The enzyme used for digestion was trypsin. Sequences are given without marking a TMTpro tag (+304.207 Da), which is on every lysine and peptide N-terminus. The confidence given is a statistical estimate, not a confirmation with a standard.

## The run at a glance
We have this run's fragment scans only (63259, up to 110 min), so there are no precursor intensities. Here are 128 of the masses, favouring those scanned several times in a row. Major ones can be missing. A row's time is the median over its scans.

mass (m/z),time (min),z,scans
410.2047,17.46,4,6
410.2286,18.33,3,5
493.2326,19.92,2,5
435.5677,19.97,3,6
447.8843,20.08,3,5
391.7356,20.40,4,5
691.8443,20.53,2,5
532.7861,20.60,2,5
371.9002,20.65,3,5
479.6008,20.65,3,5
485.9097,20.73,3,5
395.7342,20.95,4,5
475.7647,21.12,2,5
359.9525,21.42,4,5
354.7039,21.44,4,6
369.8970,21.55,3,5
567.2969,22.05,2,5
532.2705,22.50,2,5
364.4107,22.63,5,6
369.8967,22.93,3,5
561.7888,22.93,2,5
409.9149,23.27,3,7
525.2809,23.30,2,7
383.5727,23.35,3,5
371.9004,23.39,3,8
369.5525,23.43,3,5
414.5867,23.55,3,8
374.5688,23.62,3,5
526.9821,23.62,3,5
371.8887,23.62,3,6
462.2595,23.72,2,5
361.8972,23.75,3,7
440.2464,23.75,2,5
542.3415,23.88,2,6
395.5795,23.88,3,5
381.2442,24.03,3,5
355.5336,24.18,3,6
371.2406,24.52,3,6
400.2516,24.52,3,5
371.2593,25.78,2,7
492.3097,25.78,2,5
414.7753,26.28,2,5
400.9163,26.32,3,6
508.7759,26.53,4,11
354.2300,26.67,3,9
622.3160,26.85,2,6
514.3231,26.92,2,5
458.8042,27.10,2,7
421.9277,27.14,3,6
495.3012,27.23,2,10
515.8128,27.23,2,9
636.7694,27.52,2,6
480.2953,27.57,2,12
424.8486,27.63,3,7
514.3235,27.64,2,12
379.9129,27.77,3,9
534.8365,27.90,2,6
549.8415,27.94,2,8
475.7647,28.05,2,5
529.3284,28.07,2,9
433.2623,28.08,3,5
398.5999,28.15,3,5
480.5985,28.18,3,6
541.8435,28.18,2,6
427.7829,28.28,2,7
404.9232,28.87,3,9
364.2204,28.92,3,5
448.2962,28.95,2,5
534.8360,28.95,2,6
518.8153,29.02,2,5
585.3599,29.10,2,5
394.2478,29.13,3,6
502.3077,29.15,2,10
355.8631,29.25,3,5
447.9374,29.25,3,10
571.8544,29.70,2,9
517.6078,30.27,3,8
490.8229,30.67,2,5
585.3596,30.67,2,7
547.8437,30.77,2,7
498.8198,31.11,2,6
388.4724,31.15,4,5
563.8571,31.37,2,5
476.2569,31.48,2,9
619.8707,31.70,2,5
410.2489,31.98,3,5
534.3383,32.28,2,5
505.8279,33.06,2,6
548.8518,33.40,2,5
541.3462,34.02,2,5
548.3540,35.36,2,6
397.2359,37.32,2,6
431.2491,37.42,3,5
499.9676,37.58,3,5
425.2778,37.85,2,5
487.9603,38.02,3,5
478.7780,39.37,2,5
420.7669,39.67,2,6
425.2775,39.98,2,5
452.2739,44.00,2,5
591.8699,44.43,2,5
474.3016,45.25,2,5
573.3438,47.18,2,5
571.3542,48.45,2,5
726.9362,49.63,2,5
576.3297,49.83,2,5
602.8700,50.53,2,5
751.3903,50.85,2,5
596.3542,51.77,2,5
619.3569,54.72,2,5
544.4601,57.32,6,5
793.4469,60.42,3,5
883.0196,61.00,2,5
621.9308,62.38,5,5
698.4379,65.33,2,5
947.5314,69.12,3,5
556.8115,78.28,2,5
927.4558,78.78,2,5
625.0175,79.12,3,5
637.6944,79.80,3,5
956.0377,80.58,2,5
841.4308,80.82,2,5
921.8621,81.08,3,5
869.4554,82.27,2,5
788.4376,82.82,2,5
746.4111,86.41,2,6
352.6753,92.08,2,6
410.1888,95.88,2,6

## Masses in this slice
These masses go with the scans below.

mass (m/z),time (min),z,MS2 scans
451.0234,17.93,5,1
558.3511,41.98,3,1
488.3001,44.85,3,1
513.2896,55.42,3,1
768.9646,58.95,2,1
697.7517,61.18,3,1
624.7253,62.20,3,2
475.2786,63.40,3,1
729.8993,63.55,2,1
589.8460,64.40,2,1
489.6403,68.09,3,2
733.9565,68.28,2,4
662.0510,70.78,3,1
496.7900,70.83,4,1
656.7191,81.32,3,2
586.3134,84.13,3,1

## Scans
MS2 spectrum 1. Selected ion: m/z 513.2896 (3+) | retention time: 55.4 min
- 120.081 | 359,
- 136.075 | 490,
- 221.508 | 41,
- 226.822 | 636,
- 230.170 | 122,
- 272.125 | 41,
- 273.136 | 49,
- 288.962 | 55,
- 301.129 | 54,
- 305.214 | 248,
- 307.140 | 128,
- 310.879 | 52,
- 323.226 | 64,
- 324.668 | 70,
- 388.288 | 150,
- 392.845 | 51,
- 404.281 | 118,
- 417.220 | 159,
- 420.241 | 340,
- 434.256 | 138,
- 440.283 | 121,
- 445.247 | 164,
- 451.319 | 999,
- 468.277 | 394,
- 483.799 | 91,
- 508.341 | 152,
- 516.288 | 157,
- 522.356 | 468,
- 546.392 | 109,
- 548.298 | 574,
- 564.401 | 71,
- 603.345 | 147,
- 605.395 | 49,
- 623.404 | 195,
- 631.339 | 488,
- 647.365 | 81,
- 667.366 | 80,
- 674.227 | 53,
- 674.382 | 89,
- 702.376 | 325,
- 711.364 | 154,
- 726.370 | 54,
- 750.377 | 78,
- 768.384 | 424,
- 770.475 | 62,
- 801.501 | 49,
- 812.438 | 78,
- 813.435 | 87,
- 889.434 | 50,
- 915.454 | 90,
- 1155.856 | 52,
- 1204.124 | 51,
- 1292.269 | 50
Peptide: DQYGFTAK
ID confidence: high, 99%
Fragment matches:
ion	m/z
F immonium	120.08
Y immonium	136.08
tag ion	305.21
b1	420.24
y1	451.32
y2	522.36
b2	548.30
y3-18	605.40
y3	623.40
b3	711.36
b4-18	750.38
b4	768.38
y4	770.48
b5	915.45

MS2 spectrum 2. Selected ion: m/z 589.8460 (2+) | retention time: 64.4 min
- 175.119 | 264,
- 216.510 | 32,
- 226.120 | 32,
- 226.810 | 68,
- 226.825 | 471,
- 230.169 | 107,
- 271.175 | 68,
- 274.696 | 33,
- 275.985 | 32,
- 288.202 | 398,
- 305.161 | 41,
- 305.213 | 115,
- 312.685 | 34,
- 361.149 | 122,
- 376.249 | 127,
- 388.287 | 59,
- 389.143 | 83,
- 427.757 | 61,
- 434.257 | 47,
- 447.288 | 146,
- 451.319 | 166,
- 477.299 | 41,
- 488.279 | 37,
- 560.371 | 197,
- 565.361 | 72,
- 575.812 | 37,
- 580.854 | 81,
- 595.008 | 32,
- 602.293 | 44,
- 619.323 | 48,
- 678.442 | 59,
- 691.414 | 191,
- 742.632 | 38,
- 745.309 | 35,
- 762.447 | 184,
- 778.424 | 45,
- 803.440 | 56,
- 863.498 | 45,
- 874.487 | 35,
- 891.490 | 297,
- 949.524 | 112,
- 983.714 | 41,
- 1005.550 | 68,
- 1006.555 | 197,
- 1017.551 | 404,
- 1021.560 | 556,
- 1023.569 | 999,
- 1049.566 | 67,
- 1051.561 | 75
Peptide: AAIMAEIR
ID confidence: high, 99%
Fragment matches:
ion	m/z
y1	175.12
y2-17	271.18
y2	288.20
tag ion	305.21
b1	376.25
b2	447.29
y4	488.28
b3	560.37
y5-17	602.29
y5	619.32
b4	691.41
b5	762.45
y7	803.44
a6	863.50
b6	891.49

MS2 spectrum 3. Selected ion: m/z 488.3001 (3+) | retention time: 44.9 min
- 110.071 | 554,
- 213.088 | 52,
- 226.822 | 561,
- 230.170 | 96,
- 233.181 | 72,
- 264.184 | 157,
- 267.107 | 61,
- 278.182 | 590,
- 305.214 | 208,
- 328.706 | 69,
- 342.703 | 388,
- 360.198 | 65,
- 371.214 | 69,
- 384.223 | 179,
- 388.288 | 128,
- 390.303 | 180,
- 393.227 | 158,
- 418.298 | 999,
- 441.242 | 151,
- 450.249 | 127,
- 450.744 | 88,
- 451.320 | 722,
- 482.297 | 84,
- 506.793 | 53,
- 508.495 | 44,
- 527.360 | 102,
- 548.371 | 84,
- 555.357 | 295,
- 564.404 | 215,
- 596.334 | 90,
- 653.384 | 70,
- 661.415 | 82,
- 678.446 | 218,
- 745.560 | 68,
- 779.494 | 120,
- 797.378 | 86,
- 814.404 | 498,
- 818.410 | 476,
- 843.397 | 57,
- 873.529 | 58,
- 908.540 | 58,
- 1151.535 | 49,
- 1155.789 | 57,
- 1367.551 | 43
Peptide: IHETNLK
ID confidence: high, 99%
Fragment matches:
ion	m/z
H immonium	110.07
internal HE	267.11
b2^2	278.18
tag ion	305.21
b3^2	342.70
b4-18^2	384.22
a1	390.30
b4^2	393.23
b1	418.30
b5-18^2	441.24
b5^2	450.25
y1	451.32
precursor-18^3	482.30
b6^2	506.79
a2	527.36
b2	555.36
y2	564.40
y3-17	661.42
y3	678.45
y4	779.49
y5	908.54

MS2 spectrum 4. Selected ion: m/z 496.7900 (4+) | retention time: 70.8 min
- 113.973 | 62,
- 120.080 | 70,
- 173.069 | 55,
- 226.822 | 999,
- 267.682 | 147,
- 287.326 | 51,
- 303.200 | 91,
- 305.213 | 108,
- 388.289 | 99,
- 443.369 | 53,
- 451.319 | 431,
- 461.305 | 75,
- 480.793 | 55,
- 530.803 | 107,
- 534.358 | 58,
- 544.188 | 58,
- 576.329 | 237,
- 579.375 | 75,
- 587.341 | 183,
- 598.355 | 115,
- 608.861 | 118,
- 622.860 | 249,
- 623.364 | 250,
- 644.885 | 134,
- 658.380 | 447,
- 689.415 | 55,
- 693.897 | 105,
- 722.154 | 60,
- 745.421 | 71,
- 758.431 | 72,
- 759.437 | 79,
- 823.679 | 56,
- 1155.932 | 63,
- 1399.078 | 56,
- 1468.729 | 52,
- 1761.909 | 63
Peptide: DIIREELAAAM[+15.9949]K
ID confidence: high, 99%
Fragment matches:
ion	m/z
tag ion	305.21
y1	451.32
precursor-64^4	480.79
b6^2	530.80
y2-64	534.36
b7^2	587.34
y2	598.36
b8^2	622.86
b8^2+i	623.36
b9^2	658.38
b10^2	693.90

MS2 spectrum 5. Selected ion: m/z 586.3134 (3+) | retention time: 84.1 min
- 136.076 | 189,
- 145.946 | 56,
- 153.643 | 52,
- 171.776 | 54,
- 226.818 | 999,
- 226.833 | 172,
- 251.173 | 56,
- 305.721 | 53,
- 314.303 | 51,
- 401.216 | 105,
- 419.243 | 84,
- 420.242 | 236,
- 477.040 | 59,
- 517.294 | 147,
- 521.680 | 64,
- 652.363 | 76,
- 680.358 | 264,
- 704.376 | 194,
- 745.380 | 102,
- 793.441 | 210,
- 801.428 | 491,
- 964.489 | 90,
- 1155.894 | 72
Peptide: DPYLYPGLDIMR
ID confidence: high, 99%
Fragment matches:
ion	m/z
Y immonium	136.08
y7^2	401.22
y3	419.24
b1	420.24
b2	517.29
a3	652.36
b3	680.36
y6	704.38
b4	793.44
y7	801.43
y8	964.49

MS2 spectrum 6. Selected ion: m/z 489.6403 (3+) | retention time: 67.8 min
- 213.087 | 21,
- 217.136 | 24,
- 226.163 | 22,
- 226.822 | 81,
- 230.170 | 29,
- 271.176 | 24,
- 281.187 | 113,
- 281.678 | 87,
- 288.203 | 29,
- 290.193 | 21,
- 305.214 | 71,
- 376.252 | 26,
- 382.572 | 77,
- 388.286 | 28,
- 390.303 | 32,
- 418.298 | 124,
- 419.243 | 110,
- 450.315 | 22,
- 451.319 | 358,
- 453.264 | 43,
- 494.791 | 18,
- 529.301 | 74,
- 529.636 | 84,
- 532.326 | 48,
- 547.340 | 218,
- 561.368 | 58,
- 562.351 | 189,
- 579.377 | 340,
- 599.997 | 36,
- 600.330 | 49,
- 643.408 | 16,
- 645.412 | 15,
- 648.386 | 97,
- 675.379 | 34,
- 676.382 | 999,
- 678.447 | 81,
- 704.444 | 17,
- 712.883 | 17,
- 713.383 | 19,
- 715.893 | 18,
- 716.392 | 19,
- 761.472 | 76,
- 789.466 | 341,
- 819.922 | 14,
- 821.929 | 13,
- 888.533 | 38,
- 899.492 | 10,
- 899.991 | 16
Peptide: LEEIVQK
ID confidence: high, 99%
Fragment matches:
ion	m/z
y1^2	226.16
y2-17^2	281.68
y2^2	290.19
tag ion	305.21
a1	390.30
b1	418.30
y1	451.32
b2	547.34
y2-18	561.37
y2-17	562.35
y2	579.38
a3	648.39
b3	676.38
y3	678.45
a4	761.47
b4	789.47
b5	888.53

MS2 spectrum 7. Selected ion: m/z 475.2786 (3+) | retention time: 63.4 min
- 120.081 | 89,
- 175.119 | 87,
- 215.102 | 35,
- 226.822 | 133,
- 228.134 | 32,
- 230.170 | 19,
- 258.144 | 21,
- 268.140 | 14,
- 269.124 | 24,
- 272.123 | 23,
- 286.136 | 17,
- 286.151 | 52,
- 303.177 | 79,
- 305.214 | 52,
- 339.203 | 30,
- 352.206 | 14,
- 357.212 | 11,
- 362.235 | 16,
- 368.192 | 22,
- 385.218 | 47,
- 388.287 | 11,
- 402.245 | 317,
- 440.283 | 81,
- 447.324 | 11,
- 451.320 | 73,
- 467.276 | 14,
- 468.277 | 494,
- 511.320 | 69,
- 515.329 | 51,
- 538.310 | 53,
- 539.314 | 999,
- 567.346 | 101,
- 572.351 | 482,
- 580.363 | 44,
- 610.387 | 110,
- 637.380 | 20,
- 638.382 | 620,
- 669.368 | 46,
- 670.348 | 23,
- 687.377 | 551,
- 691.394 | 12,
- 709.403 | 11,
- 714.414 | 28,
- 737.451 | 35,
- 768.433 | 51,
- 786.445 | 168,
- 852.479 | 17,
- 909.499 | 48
Peptide: YAVVDGIVQR
ID confidence: high, 99%
Fragment matches:
ion	m/z
y1	175.12
internal VD	215.10
internal VQ	228.13
internal VDG	272.12
y2-17	286.15
y2	303.18
tag ion	305.21
y3-17	385.22
y3	402.25
a1	440.28
b1	468.28
a2	511.32
y4	515.33
b2	539.31
y5	572.35
a3	610.39
b3	638.38
y6-18	669.37
y6-17	670.35
y6	687.38
b4	737.45
y7-18	768.43
y7	786.45
b5	852.48
b6	909.50

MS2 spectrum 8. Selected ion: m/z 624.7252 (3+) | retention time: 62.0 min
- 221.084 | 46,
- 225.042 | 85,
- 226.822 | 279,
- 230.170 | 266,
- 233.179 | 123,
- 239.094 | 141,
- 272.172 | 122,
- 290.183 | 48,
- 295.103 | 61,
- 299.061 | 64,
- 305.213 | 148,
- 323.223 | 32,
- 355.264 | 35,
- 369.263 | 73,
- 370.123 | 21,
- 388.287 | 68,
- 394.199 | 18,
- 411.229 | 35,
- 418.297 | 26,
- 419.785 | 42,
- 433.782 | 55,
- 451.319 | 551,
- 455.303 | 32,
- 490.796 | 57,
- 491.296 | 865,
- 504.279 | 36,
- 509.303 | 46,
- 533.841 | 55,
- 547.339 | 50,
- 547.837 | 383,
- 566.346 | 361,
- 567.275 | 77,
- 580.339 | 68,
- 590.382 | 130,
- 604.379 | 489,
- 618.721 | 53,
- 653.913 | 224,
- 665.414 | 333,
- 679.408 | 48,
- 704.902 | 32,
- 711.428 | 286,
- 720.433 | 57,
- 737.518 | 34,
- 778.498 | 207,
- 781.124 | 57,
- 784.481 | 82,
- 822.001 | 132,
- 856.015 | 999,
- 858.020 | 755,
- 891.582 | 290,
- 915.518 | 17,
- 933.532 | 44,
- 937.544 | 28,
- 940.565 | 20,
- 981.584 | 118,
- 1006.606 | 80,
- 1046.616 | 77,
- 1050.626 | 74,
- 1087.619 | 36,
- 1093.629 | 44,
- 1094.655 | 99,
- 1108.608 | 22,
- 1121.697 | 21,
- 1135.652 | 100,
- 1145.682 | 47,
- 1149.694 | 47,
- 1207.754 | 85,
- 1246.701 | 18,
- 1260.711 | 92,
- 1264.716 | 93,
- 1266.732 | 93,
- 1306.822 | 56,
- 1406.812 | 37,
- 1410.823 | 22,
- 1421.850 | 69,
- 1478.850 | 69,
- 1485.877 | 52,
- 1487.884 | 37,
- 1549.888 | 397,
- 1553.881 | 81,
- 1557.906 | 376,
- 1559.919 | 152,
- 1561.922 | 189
Peptide: KEDLLVDK
ID confidence: high, 99%
Fragment matches:
ion	m/z
tag ion	305.21
b1^2	369.26
b2^2	433.78
y1	451.32
b3^2	491.30
b4^2	547.84
y2	566.35
b5^2	604.38
precursor-18^3	618.72
b6^2	653.91
y3	665.41
b7^2	711.43
b1	737.52
y4	778.50
y5	891.58
b3	981.58
y6	1006.61
y7	1135.65
b5	1207.75
b6	1306.82
b7	1421.85

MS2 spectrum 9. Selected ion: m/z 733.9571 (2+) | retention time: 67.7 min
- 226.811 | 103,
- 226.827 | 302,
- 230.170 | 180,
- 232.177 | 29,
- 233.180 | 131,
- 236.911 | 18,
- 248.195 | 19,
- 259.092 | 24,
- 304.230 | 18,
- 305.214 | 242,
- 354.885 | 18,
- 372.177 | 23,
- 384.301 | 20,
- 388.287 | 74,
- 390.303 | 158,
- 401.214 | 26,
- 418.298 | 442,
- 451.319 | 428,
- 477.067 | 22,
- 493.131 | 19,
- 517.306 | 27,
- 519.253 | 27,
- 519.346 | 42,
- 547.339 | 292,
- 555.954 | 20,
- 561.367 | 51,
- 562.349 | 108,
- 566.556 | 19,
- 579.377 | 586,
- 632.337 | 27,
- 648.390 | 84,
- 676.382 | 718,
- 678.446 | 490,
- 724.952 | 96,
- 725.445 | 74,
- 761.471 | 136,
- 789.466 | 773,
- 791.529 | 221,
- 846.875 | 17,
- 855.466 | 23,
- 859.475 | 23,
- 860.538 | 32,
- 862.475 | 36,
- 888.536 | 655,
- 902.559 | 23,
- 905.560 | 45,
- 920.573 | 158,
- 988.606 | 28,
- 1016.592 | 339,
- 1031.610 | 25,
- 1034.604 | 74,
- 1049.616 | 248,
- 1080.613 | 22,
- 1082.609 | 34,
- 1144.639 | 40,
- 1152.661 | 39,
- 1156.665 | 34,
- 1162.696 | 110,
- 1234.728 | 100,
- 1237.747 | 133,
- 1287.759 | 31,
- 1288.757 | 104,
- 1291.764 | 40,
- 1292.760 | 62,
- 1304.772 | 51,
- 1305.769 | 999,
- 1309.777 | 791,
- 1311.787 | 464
The same neutral mass as scan 6, at another charge and at about the same time. The peaks in common include that scan's b1, b2, b3, b4, b5, y1, y2 and y3.
Peptide: LEEIVQK
ID confidence: high, 99%
Fragment matches:
ion	m/z
internal EE	259.09
tag ion	305.21
internal EEI	372.18
a1	390.30
b1	418.30
y1	451.32
a2	519.35
b2	547.34
y2-18	561.37
y2-17	562.35
y2	579.38
a3	648.39
b3	676.38
y3	678.45
precursor-18^2	724.95
precursor-17^2	725.45
a4	761.47
b4	789.47
y4	791.53
a5	860.54
b5	888.54
y5-18	902.56
y5	920.57
b6	1016.59
y6-18	1031.61
y6	1049.62

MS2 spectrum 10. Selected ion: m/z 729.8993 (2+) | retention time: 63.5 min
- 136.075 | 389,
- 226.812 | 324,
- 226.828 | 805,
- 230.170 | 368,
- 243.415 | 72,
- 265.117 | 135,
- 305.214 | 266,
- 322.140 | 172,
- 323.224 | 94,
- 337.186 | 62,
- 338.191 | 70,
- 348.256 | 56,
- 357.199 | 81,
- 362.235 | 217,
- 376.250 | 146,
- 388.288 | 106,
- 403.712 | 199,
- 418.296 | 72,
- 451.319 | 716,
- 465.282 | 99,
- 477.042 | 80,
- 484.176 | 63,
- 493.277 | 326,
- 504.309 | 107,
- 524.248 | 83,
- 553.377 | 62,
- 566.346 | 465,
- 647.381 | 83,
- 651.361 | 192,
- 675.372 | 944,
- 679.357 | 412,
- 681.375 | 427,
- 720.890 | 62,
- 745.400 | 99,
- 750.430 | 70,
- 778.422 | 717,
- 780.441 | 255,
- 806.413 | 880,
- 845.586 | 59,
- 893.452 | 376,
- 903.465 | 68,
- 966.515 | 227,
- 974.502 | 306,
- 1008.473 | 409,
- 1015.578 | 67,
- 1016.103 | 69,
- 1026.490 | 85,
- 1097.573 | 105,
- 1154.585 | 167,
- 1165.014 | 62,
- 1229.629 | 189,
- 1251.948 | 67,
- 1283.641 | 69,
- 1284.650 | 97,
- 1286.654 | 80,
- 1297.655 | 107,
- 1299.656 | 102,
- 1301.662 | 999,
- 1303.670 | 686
Peptide: GMWVDDK
ID confidence: high, 99%
Fragment matches:
ion	m/z
tag ion	305.21
b1	362.24
y1	451.32
a2	465.28
b2	493.28
y2	566.35
a3	651.36
b3	679.36
y3	681.38
precursor-18^2	720.89
a4	750.43
b4	778.42
y4	780.44
b5	893.45
y5	966.52
b6	1008.47
y6	1097.57

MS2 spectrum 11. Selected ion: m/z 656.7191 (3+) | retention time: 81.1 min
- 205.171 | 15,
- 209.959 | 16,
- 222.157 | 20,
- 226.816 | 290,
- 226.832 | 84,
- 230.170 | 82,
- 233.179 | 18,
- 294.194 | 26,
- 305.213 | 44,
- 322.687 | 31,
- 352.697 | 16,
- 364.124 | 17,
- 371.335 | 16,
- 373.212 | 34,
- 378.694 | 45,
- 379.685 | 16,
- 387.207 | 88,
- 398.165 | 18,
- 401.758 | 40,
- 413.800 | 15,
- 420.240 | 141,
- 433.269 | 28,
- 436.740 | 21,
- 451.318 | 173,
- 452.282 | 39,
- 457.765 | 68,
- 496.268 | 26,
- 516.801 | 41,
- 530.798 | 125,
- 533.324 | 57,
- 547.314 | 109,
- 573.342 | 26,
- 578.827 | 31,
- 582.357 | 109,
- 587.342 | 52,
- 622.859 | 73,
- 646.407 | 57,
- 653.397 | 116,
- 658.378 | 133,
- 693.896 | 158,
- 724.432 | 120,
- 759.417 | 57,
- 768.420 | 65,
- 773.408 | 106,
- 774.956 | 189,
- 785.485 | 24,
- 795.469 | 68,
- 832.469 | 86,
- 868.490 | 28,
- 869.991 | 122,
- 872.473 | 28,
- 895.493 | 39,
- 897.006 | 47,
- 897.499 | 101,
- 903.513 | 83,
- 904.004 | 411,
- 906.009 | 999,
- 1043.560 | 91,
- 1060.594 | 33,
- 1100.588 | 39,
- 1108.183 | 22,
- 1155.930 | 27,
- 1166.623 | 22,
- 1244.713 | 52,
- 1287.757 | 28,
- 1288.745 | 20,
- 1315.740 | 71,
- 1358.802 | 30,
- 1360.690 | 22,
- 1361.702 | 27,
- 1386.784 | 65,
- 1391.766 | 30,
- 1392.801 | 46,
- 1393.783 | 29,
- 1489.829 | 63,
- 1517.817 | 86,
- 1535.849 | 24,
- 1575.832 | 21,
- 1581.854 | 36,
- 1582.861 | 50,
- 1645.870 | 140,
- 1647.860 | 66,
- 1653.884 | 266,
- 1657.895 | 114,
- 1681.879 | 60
Against scan 4, the neutral mass is about 16.00 Da lighter. Shared peaks include scan 4's b6^2, b7^2, b8^2, b9^2, b10^2 and y1. Moved by the same mass: that scan's y2 to 582.36.
Peptide: DIIREELAAAMK
ID confidence: high, 99%
Fragment matches:
ion	m/z
tag ion	305.21
b4^2	401.76
b1	420.24
y1	451.32
b5-17^2	457.77
b6^2	530.80
b2	533.32
b7-17^2	578.83
y2	582.36
b7^2	587.34
b8^2	622.86
b3	646.41
y3	653.40
b9^2	658.38
b10^2	693.90
y4	724.43
b11^2	759.42
y11^2	774.96
b4-17	785.49
y5	795.47
b6-17	1043.56
b6	1060.59
b8	1244.71
a9	1287.76
b9	1315.74
b10	1386.78
a11	1489.83
b11	1517.82

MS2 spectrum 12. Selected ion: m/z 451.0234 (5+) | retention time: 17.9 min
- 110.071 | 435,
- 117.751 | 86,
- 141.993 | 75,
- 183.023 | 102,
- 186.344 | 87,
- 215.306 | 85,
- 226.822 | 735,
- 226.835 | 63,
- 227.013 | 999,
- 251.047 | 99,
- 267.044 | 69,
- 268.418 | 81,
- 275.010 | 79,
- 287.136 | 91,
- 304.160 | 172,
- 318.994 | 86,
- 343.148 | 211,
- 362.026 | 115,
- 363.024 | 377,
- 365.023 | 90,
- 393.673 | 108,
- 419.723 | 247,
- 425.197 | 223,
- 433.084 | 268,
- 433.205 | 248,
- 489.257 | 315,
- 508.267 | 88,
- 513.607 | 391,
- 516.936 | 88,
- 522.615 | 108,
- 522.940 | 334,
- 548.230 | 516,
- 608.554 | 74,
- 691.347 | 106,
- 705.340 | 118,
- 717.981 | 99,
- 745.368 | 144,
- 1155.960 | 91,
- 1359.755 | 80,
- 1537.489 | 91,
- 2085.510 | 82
Peptide: TGTREETRTETHDEER
ID confidence: fairly high, 85%
Fragment matches:
ion	m/z
H immonium	110.07
y2-17	287.14
y2	304.16
y5^2	343.15
y6^2	393.67
y10^3	425.20
y3	433.21
b10^3	489.26
b11^3	522.94
y4	548.23

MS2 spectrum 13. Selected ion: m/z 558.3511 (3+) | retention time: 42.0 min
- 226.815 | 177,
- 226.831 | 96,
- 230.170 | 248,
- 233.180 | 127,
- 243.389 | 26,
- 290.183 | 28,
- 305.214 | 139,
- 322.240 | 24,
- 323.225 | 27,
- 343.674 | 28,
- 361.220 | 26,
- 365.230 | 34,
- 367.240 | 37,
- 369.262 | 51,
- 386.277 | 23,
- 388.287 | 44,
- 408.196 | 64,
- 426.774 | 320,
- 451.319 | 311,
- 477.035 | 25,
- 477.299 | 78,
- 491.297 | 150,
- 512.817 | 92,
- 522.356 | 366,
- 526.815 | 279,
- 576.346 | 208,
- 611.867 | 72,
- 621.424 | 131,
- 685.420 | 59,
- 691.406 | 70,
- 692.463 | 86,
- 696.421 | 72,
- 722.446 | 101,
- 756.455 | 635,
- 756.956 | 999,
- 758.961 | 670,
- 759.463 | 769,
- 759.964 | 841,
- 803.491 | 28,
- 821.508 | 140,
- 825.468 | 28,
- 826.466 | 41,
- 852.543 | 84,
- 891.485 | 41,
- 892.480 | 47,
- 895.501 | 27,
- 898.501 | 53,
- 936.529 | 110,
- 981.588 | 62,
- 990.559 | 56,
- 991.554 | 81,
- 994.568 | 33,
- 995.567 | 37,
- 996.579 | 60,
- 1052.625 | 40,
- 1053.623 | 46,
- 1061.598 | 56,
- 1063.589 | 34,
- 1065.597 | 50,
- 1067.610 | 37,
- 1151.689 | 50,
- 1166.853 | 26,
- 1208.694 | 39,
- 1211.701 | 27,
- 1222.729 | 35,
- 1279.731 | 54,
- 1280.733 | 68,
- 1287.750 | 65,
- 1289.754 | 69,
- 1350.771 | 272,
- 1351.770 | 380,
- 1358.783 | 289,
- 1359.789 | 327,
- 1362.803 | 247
Peptide: KDEAVAK
ID confidence: high, 99%
Fragment matches:
ion	m/z
tag ion	305.21
b1^2	369.26
b2^2	426.77
y1	451.32
b3^2	491.30
y2	522.36
b4^2	526.82
b5^2	576.35
b6^2	611.87
y3	621.42
y4	692.46
y5-18	803.49
y5	821.51
b2	852.54
y6	936.53
b3	981.59
b4	1052.63
b4+i	1053.62
b5	1151.69
b6	1222.73

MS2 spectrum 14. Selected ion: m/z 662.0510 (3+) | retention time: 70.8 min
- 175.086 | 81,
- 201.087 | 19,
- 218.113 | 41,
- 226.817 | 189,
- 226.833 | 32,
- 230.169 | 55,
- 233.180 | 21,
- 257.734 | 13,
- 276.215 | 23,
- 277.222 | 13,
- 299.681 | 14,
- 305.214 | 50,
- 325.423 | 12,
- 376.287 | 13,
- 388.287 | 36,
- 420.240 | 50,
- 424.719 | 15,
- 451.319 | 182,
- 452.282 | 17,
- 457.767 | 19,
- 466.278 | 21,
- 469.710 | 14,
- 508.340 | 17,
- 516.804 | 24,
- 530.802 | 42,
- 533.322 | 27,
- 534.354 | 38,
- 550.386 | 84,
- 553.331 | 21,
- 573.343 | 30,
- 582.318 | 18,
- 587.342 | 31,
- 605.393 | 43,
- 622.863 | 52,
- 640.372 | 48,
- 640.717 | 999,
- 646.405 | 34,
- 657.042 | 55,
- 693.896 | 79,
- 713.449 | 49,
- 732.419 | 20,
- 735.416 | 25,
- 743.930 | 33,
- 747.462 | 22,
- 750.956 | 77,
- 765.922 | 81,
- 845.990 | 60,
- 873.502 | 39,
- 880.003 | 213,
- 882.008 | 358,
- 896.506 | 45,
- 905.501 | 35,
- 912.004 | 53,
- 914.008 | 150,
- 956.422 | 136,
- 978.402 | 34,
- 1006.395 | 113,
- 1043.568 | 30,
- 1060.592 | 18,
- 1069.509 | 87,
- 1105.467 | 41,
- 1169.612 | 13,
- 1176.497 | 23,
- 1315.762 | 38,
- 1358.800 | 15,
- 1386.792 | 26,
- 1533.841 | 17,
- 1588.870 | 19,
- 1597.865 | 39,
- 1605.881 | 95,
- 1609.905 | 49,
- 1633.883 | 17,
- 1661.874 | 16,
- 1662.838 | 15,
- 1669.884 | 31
Same neutral mass as scan 4, at another charge and at about the same time. The peaks in common include that scan's b6^2, b7^2, b8^2, b10^2 and y1.
Peptide: DIIREELAAAM[+15.9949]K
ID confidence: fairly high, 90%
Fragment matches:
ion	m/z
y2^2	299.68
tag ion	305.21
b1	420.24
y1	451.32
b5-17^2	457.77
b5^2	466.28
b6^2	530.80
b2	533.32
y2-64	534.35
b7^2	587.34
y3-64	605.39
b8^2	622.86
precursor-64^3	640.72
b3	646.41
b10^2	693.90
y5-64	747.46
b6-17	1043.57
b6	1060.59
b9	1315.76
a10	1358.80
b10	1386.79
b11	1533.84

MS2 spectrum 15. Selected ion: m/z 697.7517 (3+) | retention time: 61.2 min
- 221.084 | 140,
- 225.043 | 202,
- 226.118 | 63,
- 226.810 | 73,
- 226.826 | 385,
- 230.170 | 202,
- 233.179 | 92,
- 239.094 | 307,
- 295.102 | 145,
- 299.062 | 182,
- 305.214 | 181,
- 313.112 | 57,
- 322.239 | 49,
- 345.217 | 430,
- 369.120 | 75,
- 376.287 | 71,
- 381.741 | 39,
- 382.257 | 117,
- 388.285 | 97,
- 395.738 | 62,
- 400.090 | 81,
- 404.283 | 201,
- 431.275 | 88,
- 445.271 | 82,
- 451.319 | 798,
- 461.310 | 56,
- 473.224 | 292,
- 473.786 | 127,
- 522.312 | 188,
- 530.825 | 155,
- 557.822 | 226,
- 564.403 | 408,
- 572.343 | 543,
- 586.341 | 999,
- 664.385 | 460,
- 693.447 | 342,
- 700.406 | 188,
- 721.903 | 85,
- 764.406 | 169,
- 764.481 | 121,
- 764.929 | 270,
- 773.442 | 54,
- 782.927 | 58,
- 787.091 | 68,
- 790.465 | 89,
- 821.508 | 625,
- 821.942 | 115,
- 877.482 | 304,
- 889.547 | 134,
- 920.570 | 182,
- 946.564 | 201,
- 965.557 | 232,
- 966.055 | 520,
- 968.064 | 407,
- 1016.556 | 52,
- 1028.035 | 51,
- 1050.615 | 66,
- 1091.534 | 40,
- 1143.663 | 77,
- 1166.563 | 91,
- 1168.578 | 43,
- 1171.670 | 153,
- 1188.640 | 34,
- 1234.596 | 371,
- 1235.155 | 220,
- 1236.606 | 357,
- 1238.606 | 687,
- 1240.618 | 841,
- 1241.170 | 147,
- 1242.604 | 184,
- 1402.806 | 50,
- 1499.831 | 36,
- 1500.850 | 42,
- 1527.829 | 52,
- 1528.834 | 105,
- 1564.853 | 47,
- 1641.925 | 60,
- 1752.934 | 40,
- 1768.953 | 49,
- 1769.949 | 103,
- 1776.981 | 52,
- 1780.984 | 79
Peptide: RIDTVGPQVGAELK
ID confidence: high, 99%
Fragment matches:
ion	m/z
tag ion	305.21
b3^2	345.22
b4^2	395.74
b5^2	445.27
y1	451.32
b1	461.31
b6^2	473.79
b7^2	522.31
y2	564.40
b8^2	586.34
b10^2	664.39
y3	693.45
y4	764.48
b4-17	773.44
b4	790.47
y5	821.51
b5	889.55
y6	920.57
b6	946.56
b8	1171.67
y11	1402.81
y12-18	1499.83
b12	1527.83

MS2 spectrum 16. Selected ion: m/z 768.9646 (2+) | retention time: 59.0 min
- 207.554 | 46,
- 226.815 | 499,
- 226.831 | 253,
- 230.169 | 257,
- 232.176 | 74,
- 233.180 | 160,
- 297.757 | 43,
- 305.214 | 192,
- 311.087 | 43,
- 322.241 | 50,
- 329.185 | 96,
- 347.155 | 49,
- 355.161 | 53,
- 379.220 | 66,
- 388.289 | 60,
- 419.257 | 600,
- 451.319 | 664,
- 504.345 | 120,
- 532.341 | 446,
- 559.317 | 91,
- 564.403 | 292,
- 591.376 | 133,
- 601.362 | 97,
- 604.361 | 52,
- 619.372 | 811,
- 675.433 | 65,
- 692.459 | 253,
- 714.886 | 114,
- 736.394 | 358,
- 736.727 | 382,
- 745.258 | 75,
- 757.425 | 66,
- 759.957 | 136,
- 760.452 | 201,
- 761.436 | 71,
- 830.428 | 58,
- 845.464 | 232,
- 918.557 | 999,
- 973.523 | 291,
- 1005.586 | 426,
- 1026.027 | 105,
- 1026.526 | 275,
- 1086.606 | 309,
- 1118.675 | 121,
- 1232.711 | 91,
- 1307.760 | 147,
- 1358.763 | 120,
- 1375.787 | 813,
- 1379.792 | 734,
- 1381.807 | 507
Peptide: NLSPEQLK
ID confidence: high, 99%
Fragment matches:
ion	m/z
tag ion	305.21
internal PEQ	355.16
b1	419.26
y1	451.32
a2	504.35
b2	532.34
y2	564.40
a3	591.38
b3-18	601.36
b3	619.37
y3-17	675.43
y3	692.46
precursor-18^2	759.96
precursor-17^2	760.45
b5	845.46
y5	918.56
b6	973.52
y6	1005.59
b7	1086.61
y7	1118.68

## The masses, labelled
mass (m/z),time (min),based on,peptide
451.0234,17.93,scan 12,TGTREETRTETHDEER
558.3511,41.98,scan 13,KDEAVAK
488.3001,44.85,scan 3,IHETNLK
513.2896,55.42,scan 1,DQYGFTAK
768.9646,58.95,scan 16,NLSPEQLK
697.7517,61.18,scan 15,RIDTVGPQVGAELK
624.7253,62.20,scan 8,KEDLLVDK
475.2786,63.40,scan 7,YAVVDGIVQR
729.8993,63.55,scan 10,GMWVDDK
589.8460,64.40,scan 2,AAIMAEIR
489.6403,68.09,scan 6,LEEIVQK
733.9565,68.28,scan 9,LEEIVQK
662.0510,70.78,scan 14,DIIREELAAAM[+15.9949]K
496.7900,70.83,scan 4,DIIREELAAAM[+15.9949]K
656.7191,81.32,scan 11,DIIREELAAAMK
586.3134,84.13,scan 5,DPYLYPGLDIMR